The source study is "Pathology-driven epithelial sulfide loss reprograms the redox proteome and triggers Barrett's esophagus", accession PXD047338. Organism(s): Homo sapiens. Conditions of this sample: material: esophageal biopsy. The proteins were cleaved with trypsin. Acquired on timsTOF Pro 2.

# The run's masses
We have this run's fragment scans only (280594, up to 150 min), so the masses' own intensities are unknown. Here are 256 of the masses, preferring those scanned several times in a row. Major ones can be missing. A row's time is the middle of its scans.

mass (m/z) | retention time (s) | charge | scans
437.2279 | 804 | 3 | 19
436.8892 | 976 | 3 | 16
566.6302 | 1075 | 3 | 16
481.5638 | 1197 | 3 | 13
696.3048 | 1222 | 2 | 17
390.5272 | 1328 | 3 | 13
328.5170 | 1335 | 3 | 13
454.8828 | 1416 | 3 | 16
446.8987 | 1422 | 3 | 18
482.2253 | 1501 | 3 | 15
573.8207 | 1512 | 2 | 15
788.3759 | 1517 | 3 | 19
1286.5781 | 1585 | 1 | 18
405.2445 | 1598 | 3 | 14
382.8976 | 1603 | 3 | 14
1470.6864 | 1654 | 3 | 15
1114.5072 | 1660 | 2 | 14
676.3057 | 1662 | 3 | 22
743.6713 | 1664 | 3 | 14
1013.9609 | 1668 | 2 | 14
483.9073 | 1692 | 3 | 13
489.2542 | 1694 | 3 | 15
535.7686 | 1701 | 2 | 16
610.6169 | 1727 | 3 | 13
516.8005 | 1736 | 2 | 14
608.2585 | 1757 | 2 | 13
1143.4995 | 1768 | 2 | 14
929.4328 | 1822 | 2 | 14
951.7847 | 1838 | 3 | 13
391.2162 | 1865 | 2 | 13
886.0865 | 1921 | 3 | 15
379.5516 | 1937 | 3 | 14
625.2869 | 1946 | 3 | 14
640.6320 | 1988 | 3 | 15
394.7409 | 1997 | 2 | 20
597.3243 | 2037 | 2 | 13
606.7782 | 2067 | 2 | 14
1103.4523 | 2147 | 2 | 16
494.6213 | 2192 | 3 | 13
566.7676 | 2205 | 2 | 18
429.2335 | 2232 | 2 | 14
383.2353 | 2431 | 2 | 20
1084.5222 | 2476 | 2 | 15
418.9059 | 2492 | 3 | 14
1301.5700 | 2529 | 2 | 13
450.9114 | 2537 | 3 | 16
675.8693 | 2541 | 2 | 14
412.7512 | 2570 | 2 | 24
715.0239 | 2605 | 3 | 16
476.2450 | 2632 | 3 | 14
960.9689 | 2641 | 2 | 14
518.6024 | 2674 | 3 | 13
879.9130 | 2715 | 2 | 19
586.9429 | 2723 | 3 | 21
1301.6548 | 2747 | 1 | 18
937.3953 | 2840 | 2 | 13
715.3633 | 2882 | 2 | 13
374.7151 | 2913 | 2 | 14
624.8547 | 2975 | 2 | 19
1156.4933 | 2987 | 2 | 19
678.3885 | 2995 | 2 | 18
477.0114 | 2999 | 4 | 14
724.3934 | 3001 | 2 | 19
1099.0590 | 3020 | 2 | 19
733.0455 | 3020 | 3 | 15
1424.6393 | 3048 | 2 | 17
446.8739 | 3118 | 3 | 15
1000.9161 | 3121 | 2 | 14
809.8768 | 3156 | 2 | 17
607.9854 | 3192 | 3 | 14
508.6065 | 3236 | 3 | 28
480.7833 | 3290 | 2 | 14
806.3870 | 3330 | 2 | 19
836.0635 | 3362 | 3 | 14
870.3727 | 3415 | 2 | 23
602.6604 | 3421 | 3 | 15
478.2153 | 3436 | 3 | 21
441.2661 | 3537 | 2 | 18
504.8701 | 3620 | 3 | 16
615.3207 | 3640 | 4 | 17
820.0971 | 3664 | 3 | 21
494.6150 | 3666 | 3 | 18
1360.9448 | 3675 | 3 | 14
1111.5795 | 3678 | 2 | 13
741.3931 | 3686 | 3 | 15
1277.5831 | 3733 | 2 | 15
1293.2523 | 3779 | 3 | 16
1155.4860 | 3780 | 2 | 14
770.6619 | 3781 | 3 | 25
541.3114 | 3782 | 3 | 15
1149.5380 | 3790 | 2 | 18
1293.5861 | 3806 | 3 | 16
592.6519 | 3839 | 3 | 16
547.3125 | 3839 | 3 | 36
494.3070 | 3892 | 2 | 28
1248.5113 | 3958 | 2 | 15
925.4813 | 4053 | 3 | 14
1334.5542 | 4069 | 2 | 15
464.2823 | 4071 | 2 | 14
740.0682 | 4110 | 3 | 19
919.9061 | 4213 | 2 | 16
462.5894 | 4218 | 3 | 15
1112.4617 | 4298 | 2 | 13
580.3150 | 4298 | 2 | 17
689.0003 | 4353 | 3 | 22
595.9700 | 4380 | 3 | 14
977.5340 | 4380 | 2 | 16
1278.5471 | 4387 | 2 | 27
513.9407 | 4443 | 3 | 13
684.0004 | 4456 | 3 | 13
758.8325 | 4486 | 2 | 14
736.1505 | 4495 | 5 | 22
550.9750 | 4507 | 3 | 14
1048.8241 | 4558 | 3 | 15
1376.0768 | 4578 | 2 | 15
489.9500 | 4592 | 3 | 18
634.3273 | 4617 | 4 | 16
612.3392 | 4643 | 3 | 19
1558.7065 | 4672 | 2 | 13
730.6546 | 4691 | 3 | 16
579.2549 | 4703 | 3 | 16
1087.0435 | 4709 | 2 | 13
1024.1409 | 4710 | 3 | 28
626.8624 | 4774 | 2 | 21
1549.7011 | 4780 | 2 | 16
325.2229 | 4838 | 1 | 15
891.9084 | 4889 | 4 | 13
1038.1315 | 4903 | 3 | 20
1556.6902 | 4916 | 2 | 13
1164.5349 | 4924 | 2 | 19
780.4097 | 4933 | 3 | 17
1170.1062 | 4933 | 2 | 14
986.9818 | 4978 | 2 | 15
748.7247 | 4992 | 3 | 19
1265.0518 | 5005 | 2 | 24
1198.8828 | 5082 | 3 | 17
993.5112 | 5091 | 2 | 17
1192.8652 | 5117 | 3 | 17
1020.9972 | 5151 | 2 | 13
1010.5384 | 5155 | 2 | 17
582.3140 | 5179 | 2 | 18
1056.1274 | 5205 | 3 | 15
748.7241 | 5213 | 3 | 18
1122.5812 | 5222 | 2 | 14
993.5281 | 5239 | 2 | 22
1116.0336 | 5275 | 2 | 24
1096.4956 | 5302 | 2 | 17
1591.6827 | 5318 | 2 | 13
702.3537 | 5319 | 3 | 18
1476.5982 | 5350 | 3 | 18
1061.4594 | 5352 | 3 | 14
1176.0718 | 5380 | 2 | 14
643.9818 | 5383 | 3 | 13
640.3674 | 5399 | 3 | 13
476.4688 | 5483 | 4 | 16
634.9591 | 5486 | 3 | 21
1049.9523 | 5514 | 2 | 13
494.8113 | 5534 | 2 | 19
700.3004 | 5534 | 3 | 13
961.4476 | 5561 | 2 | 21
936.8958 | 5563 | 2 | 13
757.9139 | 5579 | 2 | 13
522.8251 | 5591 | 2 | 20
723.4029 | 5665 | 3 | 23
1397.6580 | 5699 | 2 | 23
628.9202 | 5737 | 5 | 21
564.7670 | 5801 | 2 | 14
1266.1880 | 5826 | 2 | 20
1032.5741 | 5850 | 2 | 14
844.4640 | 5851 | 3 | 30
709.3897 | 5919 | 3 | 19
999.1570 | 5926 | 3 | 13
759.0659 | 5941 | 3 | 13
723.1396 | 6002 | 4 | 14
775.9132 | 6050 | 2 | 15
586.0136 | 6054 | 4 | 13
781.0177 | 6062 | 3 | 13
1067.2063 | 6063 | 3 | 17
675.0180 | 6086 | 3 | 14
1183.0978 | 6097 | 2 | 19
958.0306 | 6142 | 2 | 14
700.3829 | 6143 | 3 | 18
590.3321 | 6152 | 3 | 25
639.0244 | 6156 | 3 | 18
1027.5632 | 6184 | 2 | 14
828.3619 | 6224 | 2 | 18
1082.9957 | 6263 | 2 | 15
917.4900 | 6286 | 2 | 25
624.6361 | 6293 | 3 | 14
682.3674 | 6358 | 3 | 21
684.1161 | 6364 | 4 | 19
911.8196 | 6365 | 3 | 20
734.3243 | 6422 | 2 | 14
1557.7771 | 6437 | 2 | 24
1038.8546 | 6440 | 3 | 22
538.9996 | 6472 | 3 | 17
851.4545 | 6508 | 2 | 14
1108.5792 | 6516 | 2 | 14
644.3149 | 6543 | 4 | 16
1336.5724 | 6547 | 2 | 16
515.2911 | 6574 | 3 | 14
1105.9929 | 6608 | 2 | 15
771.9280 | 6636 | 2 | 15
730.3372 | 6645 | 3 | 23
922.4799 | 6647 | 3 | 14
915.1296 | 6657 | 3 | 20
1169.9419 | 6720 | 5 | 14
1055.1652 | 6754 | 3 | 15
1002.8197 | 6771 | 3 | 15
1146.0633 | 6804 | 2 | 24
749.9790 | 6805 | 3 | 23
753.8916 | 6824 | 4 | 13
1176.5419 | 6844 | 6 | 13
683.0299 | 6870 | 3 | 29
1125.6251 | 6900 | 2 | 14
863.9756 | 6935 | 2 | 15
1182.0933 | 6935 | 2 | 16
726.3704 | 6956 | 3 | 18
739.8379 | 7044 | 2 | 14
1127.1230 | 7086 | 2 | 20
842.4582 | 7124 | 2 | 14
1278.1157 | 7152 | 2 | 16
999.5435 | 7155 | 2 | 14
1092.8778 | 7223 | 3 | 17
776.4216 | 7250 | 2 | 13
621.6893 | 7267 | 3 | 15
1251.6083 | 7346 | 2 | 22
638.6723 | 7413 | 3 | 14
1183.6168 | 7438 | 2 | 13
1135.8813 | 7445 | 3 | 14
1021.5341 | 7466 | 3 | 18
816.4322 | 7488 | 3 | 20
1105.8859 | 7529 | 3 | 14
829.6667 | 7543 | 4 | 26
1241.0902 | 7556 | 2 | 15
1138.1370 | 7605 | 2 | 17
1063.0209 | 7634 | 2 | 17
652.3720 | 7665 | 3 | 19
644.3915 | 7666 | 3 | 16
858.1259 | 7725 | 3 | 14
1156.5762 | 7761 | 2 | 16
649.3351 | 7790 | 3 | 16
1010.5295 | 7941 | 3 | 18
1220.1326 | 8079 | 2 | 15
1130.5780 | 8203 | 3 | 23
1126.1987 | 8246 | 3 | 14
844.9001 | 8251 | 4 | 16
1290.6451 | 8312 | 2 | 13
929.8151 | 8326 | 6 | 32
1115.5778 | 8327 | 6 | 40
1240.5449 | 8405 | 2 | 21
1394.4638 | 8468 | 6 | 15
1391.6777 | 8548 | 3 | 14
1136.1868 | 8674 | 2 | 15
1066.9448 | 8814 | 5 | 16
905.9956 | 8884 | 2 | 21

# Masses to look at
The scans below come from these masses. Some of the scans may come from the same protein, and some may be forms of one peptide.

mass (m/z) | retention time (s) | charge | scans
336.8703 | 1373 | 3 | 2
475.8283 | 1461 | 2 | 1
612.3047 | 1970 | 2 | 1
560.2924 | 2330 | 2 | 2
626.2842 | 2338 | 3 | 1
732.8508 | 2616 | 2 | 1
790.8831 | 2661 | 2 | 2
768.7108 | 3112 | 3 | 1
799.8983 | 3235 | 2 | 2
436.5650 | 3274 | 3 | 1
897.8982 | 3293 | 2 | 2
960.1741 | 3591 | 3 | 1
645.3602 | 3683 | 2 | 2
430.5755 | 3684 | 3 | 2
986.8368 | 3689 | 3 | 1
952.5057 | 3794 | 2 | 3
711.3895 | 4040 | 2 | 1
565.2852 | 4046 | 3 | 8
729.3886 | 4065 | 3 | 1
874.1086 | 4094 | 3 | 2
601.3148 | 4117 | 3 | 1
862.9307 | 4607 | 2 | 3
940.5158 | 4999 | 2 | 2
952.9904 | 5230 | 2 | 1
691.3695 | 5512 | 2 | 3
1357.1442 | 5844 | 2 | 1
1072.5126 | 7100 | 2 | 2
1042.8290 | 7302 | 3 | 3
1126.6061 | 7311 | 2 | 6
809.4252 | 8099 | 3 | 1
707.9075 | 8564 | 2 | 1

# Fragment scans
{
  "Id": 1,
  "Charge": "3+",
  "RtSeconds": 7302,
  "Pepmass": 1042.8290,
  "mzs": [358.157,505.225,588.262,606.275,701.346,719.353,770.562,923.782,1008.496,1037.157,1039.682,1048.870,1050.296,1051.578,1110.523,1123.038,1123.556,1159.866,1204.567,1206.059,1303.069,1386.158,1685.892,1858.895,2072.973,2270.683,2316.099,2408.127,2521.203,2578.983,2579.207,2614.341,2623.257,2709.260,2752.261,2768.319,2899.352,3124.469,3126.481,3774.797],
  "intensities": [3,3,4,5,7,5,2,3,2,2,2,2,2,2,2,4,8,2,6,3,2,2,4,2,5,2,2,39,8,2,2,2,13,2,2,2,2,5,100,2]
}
Candidates:
1. DLEFTIYDDDDVSPFLEGLEERPQRK (confidence 60%)
Interpreted peaks: 1685.892 -> y14; 1123.038 -> y19++; 2408.127 -> y20; 1204.567 -> y20++; 2521.203 -> y21; 923.782 -> y23+++; 358.157 -> b3; 505.225 -> b4; 606.275 -> b5; 719.353 -> b6; 588.262 -> b5-H2O; 701.346 -> b6-H2O; 1037.157 -> precursor-NH3+++; 3126.481 -> precursor

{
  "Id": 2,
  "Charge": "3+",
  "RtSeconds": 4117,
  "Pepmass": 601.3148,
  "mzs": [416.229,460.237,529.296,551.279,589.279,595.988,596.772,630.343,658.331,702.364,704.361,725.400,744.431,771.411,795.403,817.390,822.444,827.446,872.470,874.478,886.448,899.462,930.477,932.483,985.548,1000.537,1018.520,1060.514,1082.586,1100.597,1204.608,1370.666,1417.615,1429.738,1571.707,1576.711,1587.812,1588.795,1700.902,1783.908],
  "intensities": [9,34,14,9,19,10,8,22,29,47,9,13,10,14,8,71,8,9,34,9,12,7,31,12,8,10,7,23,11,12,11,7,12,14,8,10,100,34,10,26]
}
Candidates:
1. TLTGKEIEIDIEPTDK (confidence 99%)
Interpreted peaks: 460.237 -> y4; 589.279 -> y5; 702.364 -> y6; 817.390 -> y7; 930.477 -> y8; 1429.738 -> y12; 1587.812 -> y14; 1700.902 -> y15; 630.343 -> b6; 872.470 -> b8; 985.548 -> b9; 1100.597 -> b10; 1082.586 -> b10-H2O

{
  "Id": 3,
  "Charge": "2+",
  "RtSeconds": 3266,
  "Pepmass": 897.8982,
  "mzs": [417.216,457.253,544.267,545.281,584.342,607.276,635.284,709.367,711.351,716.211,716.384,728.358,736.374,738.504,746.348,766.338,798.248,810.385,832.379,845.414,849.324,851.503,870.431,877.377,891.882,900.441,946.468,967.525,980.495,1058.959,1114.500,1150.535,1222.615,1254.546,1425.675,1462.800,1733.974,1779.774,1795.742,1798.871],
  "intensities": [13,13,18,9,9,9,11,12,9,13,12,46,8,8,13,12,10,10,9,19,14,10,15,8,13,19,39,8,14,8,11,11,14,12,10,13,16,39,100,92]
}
Candidates:
1. NQYDNDVTVW[Oxidation]SPQGR (confidence 40%)
Interpreted peaks: 457.253 -> y4; 746.348 -> y6; 845.414 -> y7; 946.468 -> y8; 849.324 -> b7

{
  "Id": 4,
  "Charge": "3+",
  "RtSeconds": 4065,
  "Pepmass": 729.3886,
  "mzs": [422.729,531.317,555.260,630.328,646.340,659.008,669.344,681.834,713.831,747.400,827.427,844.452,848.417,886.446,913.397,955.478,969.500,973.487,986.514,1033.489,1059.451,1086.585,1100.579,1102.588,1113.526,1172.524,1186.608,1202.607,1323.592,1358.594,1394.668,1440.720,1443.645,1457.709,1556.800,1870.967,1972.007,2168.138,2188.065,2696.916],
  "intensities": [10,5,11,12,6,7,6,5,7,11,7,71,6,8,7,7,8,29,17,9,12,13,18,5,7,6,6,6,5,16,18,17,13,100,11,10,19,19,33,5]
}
Compared with scan 2, the neutral mass is about 384.22 Da heavier. Shared peaks include that scan's b10. Moved by the same mass: scan 2's y4 to 844.452 (y7 here), y5 to 973.487 (y8 here), y6 to 1086.585 (y9 here), y14 to 1972.007 (y17 here).
Candidates:
1. TLTGKEIEIDIEPTDKVER (confidence 99%)
Interpreted peaks: 531.317 -> y4; 646.340 -> y5; 747.400 -> y6; 844.452 -> y7; 422.729 -> y7++; 973.487 -> y8; 1086.585 -> y9; 1556.800 -> y13; 1870.967 -> y16; 1972.007 -> y17; 986.514 -> y17++; 1100.579 -> b10; 827.427 -> y7-NH3; 955.478 -> y8-H2O
Probable co-eluting peptide: VDALM[Oxidation]DEINFM[Oxidation]K (2+, m/z 729.33): 555.260 -> y4; 1059.451 -> y8; 1172.524 -> y9; 1358.594 -> y11

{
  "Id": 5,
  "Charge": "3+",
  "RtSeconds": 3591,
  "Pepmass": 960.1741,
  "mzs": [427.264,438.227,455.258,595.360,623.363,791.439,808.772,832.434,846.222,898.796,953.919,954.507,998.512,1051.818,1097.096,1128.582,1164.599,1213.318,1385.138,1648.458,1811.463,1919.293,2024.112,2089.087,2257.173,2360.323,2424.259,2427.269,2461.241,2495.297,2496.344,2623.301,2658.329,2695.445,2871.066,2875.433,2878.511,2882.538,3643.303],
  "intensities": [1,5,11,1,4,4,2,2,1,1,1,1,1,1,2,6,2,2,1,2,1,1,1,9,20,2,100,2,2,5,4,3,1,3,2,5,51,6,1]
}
Candidates:
1. ALAQAPAPAPGPAQGPLPM[Oxidation]KSPAPGNVAASK (confidence 60%)
Interpreted peaks: 998.512 -> y11; 1128.582 -> y24++; 2424.259 -> y26; 2495.297 -> y27; 898.796 -> y29+++; 455.258 -> b5; 791.439 -> b9; 438.227 -> b5-NH3; 427.264 -> a5; 954.507 -> precursor-NH3+++; 2878.511 -> precursor

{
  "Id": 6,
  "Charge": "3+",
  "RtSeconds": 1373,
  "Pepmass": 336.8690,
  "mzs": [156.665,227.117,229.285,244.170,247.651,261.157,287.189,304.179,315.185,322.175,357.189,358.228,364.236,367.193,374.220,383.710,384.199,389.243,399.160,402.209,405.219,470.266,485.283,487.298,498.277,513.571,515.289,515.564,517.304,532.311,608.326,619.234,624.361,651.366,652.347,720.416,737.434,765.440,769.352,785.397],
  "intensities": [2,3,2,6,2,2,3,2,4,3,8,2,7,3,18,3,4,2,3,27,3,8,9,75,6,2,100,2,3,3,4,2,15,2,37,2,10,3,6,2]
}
Candidates:
1. RSASLHLPK (confidence 85%)
Interpreted peaks: 244.170 -> y2; 402.209 -> b4; 515.289 -> b5; 652.347 -> b6; 765.440 -> b7; 227.117 -> b2-NH3; 384.199 -> b4-H2O; 498.277 -> b5-NH3; 374.220 -> b7-H2O++; 487.298 -> a5; 624.361 -> a6; 364.236 -> int LHL

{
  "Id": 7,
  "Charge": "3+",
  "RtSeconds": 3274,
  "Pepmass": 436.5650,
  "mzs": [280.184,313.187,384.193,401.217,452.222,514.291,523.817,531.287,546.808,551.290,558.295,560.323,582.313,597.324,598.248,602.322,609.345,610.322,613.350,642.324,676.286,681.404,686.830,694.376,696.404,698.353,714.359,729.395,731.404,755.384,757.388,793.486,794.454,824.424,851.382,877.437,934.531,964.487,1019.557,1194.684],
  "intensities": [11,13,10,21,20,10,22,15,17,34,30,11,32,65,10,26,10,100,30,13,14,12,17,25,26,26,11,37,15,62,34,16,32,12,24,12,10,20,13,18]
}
Candidates:
1. GRELPGFVNYR (confidence 90%)
Interpreted peaks: 452.222 -> y3; 551.290 -> y4; 698.353 -> y5; 755.384 -> y6; 610.322 -> b6; 757.388 -> b7; 729.395 -> a7; 401.217 -> int PGFV

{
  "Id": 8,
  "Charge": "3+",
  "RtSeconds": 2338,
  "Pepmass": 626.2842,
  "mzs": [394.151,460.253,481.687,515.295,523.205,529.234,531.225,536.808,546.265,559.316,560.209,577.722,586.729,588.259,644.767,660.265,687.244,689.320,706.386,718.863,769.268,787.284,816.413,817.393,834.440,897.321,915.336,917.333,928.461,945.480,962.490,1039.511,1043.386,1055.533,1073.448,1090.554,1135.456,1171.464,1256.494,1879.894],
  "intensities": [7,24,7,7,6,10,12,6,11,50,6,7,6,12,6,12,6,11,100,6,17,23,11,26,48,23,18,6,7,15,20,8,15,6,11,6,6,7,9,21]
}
Candidates:
1. RTS[Phospho]M[Oxidation]GGTQQQFVEGVR (confidence 65%)
2. RT[Phospho]SM[Oxidation]GGTQQQFVEGVR (confidence 35%)
The fragments leave the site open.
Interpreted peaks under the best match: 460.253 -> y4; 559.316 -> y5; 706.386 -> y6; 834.440 -> y7; 962.490 -> y8; 1090.554 -> y9; 787.284 -> b7; 394.151 -> b7++; 915.336 -> b8; 1043.386 -> b9; 1171.464 -> b10; 945.480 -> y8-NH3; 531.225 -> b5-H3PO4; 588.259 -> b6-H3PO4; 769.268 -> b7-H2O; 897.321 -> b8-H2O; 577.722 -> b10-NH3++

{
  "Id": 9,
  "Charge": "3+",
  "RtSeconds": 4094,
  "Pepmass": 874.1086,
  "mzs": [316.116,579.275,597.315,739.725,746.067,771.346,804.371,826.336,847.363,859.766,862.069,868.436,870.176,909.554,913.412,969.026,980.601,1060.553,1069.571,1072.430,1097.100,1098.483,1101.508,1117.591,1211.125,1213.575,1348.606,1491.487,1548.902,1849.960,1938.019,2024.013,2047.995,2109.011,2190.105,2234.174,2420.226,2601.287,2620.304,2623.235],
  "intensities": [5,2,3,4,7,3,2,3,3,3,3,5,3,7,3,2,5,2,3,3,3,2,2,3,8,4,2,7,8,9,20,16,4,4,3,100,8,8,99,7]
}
Candidates:
1. AEDAPLSSGEDPN[Deamidated]SRLAPLTTPKPR (confidence 70%)
2. AEDAPLSSGEDPNSR[Deamidated]LAPLTTPKPR (confidence 10%)
The fragments leave the site open.
Interpreted peaks under the best match: 909.554 -> y8; 980.601 -> y9; 1548.902 -> y14; 1849.960 -> y17; 969.026 -> y18++; 2024.013 -> y19; 2234.174 -> y21; 1117.591 -> y21++; 2420.226 -> y23; 316.116 -> b3; 771.346 -> b8; 1072.430 -> b11; 1060.553 -> y20-NH3++; 579.275 -> b6-H2O; 868.436 -> precursor-NH3+++; 2620.304 -> precursor

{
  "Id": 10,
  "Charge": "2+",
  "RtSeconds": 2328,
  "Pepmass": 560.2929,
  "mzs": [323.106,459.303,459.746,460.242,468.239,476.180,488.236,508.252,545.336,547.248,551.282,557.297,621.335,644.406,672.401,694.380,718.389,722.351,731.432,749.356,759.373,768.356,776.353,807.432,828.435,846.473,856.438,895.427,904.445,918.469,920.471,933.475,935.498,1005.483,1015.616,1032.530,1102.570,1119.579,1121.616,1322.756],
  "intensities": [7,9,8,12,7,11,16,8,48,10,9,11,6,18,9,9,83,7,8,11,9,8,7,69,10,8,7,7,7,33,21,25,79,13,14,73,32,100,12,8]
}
Candidates:
1. SPQM[Dioxidation]VSAIVR (confidence 90%)
Interpreted peaks: 545.336 -> y5; 644.406 -> y6; 807.432 -> y7; 935.498 -> y8; 1032.530 -> y9; 476.180 -> b4; 918.469 -> y8-NH3; 459.746 -> y8-NH3++; 551.282 -> precursor-H2O++; 1119.579 -> precursor

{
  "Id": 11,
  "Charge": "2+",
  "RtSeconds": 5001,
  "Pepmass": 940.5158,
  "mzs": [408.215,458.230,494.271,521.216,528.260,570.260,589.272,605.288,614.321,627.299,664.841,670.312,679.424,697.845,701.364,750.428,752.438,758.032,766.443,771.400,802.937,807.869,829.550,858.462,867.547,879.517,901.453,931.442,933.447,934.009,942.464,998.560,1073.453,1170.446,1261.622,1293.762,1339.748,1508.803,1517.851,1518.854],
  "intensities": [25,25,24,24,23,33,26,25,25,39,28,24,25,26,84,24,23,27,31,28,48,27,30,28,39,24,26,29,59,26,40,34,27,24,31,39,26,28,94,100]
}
Candidates:
1. FQSPQIQATISPPLQPK (confidence 90%)
Interpreted peaks: 679.424 -> y6; 766.443 -> y7; 879.517 -> y8; 1517.851 -> y14; 701.364 -> b6; 1508.803 -> b14; 750.428 -> y14-H2O++; 858.462 -> y16-NH3++; 570.260 -> b5-H2O; 1518.854 -> y14 M+1

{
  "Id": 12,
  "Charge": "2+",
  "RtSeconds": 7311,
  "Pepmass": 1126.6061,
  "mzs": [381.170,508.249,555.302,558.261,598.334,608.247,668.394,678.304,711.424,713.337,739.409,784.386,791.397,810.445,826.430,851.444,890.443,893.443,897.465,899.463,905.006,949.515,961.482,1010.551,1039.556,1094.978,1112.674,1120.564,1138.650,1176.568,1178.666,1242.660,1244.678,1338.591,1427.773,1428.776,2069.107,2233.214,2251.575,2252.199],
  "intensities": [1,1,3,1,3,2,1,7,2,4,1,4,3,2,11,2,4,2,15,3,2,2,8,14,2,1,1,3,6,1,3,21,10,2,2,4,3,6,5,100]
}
Candidates:
1. ALGVEQDLALPAIAVIGDQSSGK (confidence 90%)
Interpreted peaks: 678.304 -> y7; 791.397 -> y8; 890.443 -> y9; 961.482 -> y10; 1242.660 -> y13; 713.337 -> b7; 826.430 -> b8; 897.465 -> b9; 1010.551 -> b10; 2252.199 -> precursor

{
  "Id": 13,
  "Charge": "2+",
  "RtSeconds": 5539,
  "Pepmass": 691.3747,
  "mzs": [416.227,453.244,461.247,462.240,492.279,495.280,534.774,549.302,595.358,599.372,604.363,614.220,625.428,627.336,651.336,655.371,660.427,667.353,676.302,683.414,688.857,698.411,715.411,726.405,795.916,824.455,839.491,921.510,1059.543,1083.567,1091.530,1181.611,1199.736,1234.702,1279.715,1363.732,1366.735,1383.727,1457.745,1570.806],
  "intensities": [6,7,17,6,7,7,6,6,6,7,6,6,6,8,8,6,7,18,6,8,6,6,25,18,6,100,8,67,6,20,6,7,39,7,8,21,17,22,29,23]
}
Candidates: no confident match

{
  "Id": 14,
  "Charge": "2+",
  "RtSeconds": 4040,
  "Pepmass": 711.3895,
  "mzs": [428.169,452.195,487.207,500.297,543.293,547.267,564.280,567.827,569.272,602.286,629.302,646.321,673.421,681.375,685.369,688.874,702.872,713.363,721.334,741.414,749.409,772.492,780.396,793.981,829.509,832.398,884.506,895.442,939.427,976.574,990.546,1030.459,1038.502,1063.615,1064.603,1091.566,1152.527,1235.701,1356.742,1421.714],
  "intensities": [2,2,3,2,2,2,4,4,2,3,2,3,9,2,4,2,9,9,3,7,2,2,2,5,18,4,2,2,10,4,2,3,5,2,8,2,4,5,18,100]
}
Candidates:
1. WTASFGVTIKPSK (confidence 99%)
Interpreted peaks: 673.421 -> y6; 772.492 -> y7; 829.509 -> y8; 976.574 -> y9; 1063.615 -> y10; 567.827 -> y11++; 1235.701 -> y12; 832.398 -> b8-H2O; 702.872 -> precursor-NH3++

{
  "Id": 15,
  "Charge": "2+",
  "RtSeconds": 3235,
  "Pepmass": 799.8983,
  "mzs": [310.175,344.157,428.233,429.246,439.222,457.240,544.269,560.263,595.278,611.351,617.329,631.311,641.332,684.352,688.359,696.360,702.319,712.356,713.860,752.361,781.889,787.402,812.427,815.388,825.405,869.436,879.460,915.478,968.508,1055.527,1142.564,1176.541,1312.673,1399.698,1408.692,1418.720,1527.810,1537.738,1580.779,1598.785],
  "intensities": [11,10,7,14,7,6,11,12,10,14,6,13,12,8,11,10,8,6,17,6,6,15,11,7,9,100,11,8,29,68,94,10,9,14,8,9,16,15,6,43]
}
Candidates:
1. ATGGGLSSVGGGSSTIKY (confidence 99%)
Interpreted peaks: 310.175 -> y2; 611.351 -> y5; 812.427 -> y8; 869.436 -> y9; 968.508 -> y10; 1055.527 -> y11; 1142.564 -> y12; 1312.673 -> y14; 713.860 -> y16++; 344.157 -> b5; 457.240 -> b6; 544.269 -> b7; 631.311 -> b8; 787.402 -> b10; 1176.541 -> b15; 1408.692 -> y16-H2O; 439.222 -> b6-H2O; 712.356 -> b9-H2O; 1399.698 -> b17-H2O; 429.246 -> a6

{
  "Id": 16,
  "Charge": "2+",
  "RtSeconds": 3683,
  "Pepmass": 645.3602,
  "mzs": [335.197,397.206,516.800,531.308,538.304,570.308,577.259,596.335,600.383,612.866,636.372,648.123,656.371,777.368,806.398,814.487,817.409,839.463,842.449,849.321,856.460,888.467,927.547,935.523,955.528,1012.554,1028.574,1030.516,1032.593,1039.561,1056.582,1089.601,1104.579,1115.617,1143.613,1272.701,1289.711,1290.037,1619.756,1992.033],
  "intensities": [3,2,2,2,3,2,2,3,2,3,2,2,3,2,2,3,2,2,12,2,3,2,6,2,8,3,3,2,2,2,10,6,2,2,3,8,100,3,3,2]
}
Candidates:
1. VTALRDWITSK (confidence 99%)
Interpreted peaks: 1089.601 -> y9; 656.371 -> b6; 842.449 -> b7; 955.528 -> b8; 1056.582 -> b9; 1143.613 -> b10; 1039.561 -> b9-NH3; 1115.617 -> a10; 1289.711 -> precursor

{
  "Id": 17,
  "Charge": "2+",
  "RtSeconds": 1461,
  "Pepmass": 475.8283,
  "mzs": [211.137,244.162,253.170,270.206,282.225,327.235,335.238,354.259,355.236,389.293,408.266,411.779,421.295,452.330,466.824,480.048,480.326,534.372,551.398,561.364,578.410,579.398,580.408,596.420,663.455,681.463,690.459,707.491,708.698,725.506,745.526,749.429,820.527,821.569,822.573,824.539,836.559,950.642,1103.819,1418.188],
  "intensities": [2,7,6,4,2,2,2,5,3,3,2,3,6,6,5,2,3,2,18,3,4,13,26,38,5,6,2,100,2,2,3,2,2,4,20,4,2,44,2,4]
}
Candidates:
1. LRIVKPPK (confidence 35%)
2. LRIVPKPK (confidence 25%)
These differ by one swap of neighbours.
Interpreted peaks under the best match: 244.162 -> y2; 681.463 -> y6; 707.491 -> b6; 820.527 -> y7-NH3; 253.170 -> b2-NH3; 690.459 -> b6-NH3; 466.824 -> precursor-H2O++

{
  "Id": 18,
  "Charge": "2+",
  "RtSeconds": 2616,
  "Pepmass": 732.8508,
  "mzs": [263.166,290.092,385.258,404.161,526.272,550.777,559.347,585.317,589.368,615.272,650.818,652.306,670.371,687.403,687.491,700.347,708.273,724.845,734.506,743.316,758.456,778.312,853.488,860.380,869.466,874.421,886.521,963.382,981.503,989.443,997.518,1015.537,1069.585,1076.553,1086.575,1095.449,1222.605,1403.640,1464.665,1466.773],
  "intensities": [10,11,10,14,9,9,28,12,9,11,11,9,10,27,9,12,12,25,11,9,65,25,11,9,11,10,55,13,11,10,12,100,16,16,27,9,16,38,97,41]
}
Candidates:
1. AGM[Dioxidation]SAEQAQGLLEK (confidence 35%)
Interpreted peaks: 559.347 -> y5; 687.403 -> y6; 1015.537 -> y9; 1086.575 -> y10; 778.312 -> b8; 963.382 -> b10; 670.371 -> y6-NH3; 869.466 -> y8-NH3; 997.518 -> y9-H2O

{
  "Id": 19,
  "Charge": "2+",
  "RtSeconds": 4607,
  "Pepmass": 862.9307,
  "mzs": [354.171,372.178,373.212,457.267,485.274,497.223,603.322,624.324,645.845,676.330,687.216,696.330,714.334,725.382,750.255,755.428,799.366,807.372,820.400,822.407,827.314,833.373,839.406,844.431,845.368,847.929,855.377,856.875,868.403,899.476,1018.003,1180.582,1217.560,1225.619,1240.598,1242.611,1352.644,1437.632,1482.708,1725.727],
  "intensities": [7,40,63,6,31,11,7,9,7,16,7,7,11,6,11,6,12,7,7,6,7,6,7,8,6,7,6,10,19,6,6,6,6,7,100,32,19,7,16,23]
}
Candidates:
1. LEELPEDDANLLPEK (confidence 90%)
Interpreted peaks: 373.212 -> y3; 899.476 -> y8; 1240.598 -> y11; 1482.708 -> y13; 372.178 -> b3; 1352.644 -> b12; 354.171 -> b3-H2O

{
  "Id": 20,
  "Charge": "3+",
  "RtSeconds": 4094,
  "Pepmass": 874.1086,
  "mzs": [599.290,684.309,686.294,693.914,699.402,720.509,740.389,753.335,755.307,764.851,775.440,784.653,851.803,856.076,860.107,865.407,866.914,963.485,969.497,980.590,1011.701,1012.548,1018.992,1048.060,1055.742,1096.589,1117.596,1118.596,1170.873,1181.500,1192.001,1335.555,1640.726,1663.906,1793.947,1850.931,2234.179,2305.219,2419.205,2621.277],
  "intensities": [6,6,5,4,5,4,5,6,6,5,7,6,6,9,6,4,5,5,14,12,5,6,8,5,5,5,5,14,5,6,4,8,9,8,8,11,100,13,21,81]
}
Candidates:
1. AEDAPLSSGEDPN[Deamidated]SRLAPLTTPKPR (confidence 30%)
Interpreted peaks: 699.402 -> y6; 980.590 -> y9; 1663.906 -> y15; 2234.179 -> y21; 1117.596 -> y21++; 2305.219 -> y22; 684.309 -> b7; 1640.726 -> b16; 753.335 -> b8-H2O

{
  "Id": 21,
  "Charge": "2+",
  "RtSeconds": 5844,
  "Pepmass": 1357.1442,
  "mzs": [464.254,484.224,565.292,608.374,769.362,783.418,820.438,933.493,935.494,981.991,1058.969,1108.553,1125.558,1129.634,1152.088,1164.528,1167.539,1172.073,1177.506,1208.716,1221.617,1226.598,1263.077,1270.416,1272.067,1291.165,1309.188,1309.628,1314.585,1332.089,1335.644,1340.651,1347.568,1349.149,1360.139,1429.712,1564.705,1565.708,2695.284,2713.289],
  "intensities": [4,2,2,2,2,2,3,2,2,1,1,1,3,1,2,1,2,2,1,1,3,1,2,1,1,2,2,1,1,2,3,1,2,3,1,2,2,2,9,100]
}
Candidates:
1. VTNGELLAQYM[Oxidation]ADAASELGPTTPYGK (confidence 60%)
Interpreted peaks: 464.254 -> y4; 565.292 -> y5; 933.493 -> y9; 1564.705 -> b15; 2713.289 -> precursor; 1565.708 -> b15 M+1

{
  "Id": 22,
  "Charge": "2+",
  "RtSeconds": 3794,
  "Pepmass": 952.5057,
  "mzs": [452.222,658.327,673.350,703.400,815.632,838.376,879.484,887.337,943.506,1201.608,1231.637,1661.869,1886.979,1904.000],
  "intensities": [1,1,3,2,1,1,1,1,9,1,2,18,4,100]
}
Candidates:
1. ELPSFVGEKVDEEGLKK (confidence 60%)
Interpreted peaks: 703.400 -> y6; 1231.637 -> y11; 1661.869 -> y15; 673.350 -> b6; 1201.608 -> b11; 879.484 -> y16-NH3++; 943.506 -> precursor-H2O++; 1904.000 -> precursor

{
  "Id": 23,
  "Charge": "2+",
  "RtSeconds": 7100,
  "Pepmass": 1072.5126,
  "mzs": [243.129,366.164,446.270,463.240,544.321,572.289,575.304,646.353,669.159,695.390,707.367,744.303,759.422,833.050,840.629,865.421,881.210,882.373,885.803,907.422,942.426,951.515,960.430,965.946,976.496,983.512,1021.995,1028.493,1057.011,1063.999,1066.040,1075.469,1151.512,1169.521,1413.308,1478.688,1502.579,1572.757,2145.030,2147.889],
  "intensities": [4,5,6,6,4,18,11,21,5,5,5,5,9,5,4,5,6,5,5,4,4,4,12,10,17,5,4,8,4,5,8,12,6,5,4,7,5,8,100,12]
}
Candidates:
1. TIEEVYM[Oxidation]SSIESLAEVTAR (confidence 90%)
Interpreted peaks: 446.270 -> y4; 575.304 -> y5; 646.353 -> y6; 759.422 -> y7; 1572.757 -> y14; 1021.995 -> y18++; 572.289 -> b5; 882.373 -> b7; 1169.521 -> b10; 1151.512 -> b10-H2O; 1063.999 -> precursor-NH3++

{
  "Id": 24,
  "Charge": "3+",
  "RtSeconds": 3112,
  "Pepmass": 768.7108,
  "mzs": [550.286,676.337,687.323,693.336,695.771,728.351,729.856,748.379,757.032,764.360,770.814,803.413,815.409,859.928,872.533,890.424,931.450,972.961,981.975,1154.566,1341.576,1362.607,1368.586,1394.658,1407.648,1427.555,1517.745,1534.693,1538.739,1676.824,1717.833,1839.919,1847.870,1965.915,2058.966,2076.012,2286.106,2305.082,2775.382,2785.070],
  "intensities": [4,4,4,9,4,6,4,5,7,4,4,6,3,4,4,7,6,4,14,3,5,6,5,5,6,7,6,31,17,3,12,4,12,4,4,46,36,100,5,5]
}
Candidates:
1. EVLDEDTDEEKETLKNQLR (confidence 90%)
Interpreted peaks: 872.533 -> y7; 859.928 -> y14++; 1847.870 -> y15; 981.975 -> y16++; 2076.012 -> y17; 972.961 -> y16-H2O++; 2058.966 -> y17-NH3

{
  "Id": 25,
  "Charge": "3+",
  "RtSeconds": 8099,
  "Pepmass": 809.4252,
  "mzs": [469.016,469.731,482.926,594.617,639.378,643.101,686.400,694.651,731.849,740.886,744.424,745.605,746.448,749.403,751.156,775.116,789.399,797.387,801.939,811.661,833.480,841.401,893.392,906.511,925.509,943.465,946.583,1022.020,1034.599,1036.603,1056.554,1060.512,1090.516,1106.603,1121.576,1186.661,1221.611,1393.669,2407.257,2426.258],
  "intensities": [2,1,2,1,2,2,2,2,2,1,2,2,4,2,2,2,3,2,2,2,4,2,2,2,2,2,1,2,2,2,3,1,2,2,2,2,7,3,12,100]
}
Candidates:
1. [Gln->pyro-Glu]-QLGAAERDFIHTASISFLTPLR (confidence 90%)
Interpreted peaks: 746.448 -> y6; 833.480 -> y7; 946.583 -> y8; 801.939 -> y14++; 1221.611 -> b11; 1393.669 -> b13; 797.387 -> b15++; 731.849 -> b14-H2O++; 2426.258 -> precursor

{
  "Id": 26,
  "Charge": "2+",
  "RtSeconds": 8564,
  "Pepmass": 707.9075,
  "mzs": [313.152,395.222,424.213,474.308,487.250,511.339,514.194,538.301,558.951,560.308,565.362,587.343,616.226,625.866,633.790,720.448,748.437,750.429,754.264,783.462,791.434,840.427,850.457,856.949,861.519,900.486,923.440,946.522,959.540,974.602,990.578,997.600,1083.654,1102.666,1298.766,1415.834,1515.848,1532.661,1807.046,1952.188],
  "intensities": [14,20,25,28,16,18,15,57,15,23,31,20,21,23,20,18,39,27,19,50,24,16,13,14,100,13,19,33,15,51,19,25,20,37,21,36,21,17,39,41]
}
Candidates:
1. ISSHIPLIIQFF (confidence 90%)
Interpreted peaks: 313.152 -> y2; 538.301 -> b5; 748.437 -> b7; 861.519 -> b8; 974.602 -> b9; 1102.666 -> b10

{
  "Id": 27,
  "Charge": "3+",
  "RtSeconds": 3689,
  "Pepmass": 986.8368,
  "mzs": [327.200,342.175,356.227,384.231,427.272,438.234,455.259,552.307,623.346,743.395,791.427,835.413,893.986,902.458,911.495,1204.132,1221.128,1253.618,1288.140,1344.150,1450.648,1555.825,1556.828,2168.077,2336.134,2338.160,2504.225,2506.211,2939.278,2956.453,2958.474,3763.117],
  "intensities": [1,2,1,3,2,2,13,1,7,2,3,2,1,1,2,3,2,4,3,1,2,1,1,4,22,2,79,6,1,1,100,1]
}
Candidates:
1. ALAQAPAPAPGPAQGPLPM[Oxidation]KS[Phospho]PAPGNVAASK (confidence 70%)
2. ALAQAPAPAP[Oxidation]GPAQGPLPMKS[Phospho]PAPGNVAASK (confidence 10%)
The fragments leave the site open.
Interpreted peaks under the best match: 743.395 -> y8; 911.495 -> y10; 1450.648 -> y14; 2168.077 -> y22; 2336.134 -> y24; 2504.225 -> y26; 1288.140 -> y27++; 384.231 -> b4; 455.259 -> b5; 552.307 -> b6; 623.346 -> b7; 791.427 -> b9; 438.234 -> b5-NH3; 356.227 -> a4; 2958.474 -> precursor; 342.175 -> int GNVA

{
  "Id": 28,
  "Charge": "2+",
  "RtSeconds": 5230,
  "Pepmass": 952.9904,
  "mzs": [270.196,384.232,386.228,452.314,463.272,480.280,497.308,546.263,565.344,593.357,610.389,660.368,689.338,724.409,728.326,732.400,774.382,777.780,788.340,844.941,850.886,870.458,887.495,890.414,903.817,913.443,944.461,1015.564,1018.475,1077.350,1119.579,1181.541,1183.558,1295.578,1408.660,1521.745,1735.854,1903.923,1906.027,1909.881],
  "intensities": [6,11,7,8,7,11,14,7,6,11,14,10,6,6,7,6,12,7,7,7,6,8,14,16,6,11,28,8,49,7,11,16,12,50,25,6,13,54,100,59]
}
Candidates:
1. AVVNLINYQDDAELATR (confidence 90%)
Interpreted peaks: 660.368 -> y6; 890.414 -> y8; 1018.475 -> y9; 1181.541 -> y10; 1295.578 -> y11; 1408.660 -> y12; 1521.745 -> y13; 497.308 -> b5; 610.389 -> b6; 887.495 -> b8; 1015.564 -> b9; 480.280 -> b5-NH3; 593.357 -> b6-NH3; 870.458 -> b8-NH3; 944.461 -> precursor-NH3++

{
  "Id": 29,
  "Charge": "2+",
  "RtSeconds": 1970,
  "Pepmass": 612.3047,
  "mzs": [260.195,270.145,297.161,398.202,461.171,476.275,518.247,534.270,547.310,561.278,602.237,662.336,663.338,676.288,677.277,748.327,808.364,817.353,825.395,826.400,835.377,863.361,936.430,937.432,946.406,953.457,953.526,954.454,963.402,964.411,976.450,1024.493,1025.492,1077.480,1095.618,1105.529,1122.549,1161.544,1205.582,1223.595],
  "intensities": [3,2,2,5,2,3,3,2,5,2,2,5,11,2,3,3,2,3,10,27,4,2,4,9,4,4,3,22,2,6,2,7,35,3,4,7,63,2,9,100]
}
Candidates:
1. TPAQYDASELK as its M+1 isotope (confidence 90%)
Interpreted peaks: 260.195 -> y2; 476.275 -> y4; 547.310 -> y5; 662.336 -> y6; 825.395 -> y7; 953.457 -> y8; 1024.493 -> y9; 561.278 -> y10++; 270.145 -> b3; 398.202 -> b4; 676.288 -> b6; 963.402 -> b9; 808.364 -> y7-NH3; 936.430 -> y8-NH3; 663.338 -> y6 M+1; 826.400 -> y7 M+1; 937.432 -> y8-NH3 M+1; 954.454 -> y8 M+1; 964.411 -> b9 M+1; 1025.492 -> y9 M+1

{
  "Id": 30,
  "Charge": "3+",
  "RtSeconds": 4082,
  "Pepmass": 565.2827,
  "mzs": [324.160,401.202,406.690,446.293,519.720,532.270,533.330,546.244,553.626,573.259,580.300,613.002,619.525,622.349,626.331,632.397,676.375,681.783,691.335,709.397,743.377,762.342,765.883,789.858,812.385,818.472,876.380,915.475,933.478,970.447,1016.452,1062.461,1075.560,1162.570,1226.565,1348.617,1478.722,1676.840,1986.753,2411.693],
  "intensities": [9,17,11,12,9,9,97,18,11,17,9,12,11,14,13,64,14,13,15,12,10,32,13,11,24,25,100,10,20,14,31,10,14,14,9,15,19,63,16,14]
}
Candidates:
1. LREM[Oxidation]ESNWVSLVSK (confidence 90%)
Interpreted peaks: 446.293 -> y4; 533.330 -> y5; 632.397 -> y6; 818.472 -> y7; 762.342 -> b6; 876.380 -> b7; 1062.461 -> b8; 915.475 -> y8-NH3; 812.385 -> b7-CH4SO

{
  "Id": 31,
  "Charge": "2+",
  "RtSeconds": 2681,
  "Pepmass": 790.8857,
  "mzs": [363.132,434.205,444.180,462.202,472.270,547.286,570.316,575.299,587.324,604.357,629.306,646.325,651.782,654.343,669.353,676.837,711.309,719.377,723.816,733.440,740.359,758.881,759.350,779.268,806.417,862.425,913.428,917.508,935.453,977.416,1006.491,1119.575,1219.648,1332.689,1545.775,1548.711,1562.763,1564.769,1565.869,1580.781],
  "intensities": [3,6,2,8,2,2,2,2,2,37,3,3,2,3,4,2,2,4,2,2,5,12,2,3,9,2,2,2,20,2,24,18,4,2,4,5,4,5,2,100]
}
Candidates:
1. TM[Oxidation]NVLAESDPGFKR (confidence 99%)
Interpreted peaks: 604.357 -> y5; 719.377 -> y6; 806.417 -> y7; 935.453 -> y8; 1006.491 -> y9; 1119.575 -> y10; 1332.689 -> y12; 740.359 -> y13++; 363.132 -> b3; 462.202 -> b4; 646.325 -> b6; 977.416 -> b9; 587.324 -> y5-NH3; 629.306 -> b6-NH3; 913.428 -> b9-CH4SO; 434.205 -> a4

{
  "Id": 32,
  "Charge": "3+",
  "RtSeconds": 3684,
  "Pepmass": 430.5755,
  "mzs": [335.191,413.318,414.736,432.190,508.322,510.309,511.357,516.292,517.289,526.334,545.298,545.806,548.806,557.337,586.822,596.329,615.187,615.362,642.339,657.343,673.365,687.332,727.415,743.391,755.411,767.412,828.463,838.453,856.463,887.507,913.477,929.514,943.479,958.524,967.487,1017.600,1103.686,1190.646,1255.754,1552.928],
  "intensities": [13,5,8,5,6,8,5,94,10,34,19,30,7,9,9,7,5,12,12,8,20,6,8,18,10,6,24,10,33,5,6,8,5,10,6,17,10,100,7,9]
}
Candidates:
1. VTALRDWITSK (confidence 90%)
Interpreted peaks: 335.191 -> y3; 545.298 -> y9++; 1190.646 -> y10; 586.822 -> y10-H2O++

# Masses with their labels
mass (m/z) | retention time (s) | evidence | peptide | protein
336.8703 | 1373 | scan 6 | RSASLHLPK | SERPINA1
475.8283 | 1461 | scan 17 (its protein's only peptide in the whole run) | LRIVKPPK (only a guess) | FOXR1, if the peptide is right (rests on one peptide)
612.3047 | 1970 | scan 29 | TPAQYDASELK as its M+1 isotope | ANXA2 (or a close relative)
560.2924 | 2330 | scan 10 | SPQM[Dioxidation]VSAIVR | CTNNB1
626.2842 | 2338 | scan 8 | RTS[Phospho]M[Oxidation]GGTQQQFVEGVR (site uncertain) | CTNNB1
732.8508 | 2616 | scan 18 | AGM[Dioxidation]SAEQAQGLLEK (only a guess) | GSTK1, if the peptide is right
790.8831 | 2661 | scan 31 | TM[Oxidation]NVLAESDPGFKR | FAM114A1
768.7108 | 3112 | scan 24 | EVLDEDTDEEKETLKNQLR | RABGAP1
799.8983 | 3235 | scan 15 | ATGGGLSSVGGGSSTIKY | KRT6B (or a close relative), a contaminant
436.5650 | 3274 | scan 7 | GRELPGFVNYR | MX1
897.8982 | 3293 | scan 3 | NQYDNDVTVW[Oxidation]SPQGR (only a guess) | PSMA1, if the peptide is right
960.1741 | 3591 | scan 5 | ALAQAPAPAPGPAQGPLPM[Oxidation]KSPAPGNVAASK (uncertain) | SARG, if the peptide is right
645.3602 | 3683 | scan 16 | VTALRDWITSK | TMPRSS11E
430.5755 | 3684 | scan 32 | VTALRDWITSK | TMPRSS11E
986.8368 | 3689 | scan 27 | ALAQAPAPAPGPAQGPLPM[Oxidation]KS[Phospho]PAPGNVAASK (uncertain) | SARG, if the peptide is right
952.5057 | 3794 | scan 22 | ELPSFVGEKVDEEGLKK (uncertain) | S100A2, if the peptide is right
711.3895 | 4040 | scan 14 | WTASFGVTIKPSK | TMPRSS11E
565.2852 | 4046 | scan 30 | LREM[Oxidation]ESNWVSLVSK | BCAS2
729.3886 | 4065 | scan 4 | TLTGKEIEIDIEPTDKVER | NEDD8
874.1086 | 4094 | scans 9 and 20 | AEDAPLSSGEDPN[Deamidated]SRLAPLTTPKPR (uncertain) | SARG, if the peptide is right
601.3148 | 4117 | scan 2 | TLTGKEIEIDIEPTDK | NEDD8
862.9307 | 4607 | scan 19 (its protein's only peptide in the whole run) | LEELPEDDANLLPEK | TMEM79 (rests on one peptide)
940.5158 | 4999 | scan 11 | FQSPQIQATISPPLQPK | DHX29
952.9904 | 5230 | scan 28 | AVVNLINYQDDAELATR | CTNNB1
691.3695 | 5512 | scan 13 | unlabelled | -
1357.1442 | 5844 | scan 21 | VTNGELLAQYM[Oxidation]ADAASELGPTTPYGK (uncertain) | SH3GLB2, if the peptide is right
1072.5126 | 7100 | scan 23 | TIEEVYM[Oxidation]SSIESLAEVTAR | FAM114A1
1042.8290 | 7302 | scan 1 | DLEFTIYDDDDVSPFLEGLEERPQRK (uncertain) | PSMA1, if the peptide is right
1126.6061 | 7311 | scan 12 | ALGVEQDLALPAIAVIGDQSSGK | MX1 (or a close relative)
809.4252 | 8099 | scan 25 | [Gln->pyro-Glu]-QLGAAERDFIHTASISFLTPLR | SH3GLB2
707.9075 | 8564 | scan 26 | ISSHIPLIIQFF | MX1

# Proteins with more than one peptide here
- Scans 2 and 4: 2 peptides of Ubiquitin-like protein NEDD8 (NEDD8, Q15843). These scans cover residues 7-25 of its 81 residues.
- Scans 7, 12 and 26: 3 peptides of Interferon-induced GTP-binding protein Mx1 (MX1, P20591). These scans cover residues 61-83, 442-452 and 592-603 of its 662 residues. 1 of the peptides could also come from a close relative.
- Scans 8, 10 and 28: 3 peptides of Catenin beta-1 (CTNNB1, P35222). These scans cover residues 135-151, 191-200 and 550-565 of its 781 residues.
- Scans 14, 16 and 32: 2 peptides of Transmembrane protease serine 11E (TMPRSS11E, Q9UL52). These scans cover residues 243-255 and 410-420 of its 423 residues.
- Scans 23 and 31: 2 peptides of Protein NOXP20 (FAM114A1, Q8IWE2). These scans cover residues 238-251 and 439-457 of its 563 residues.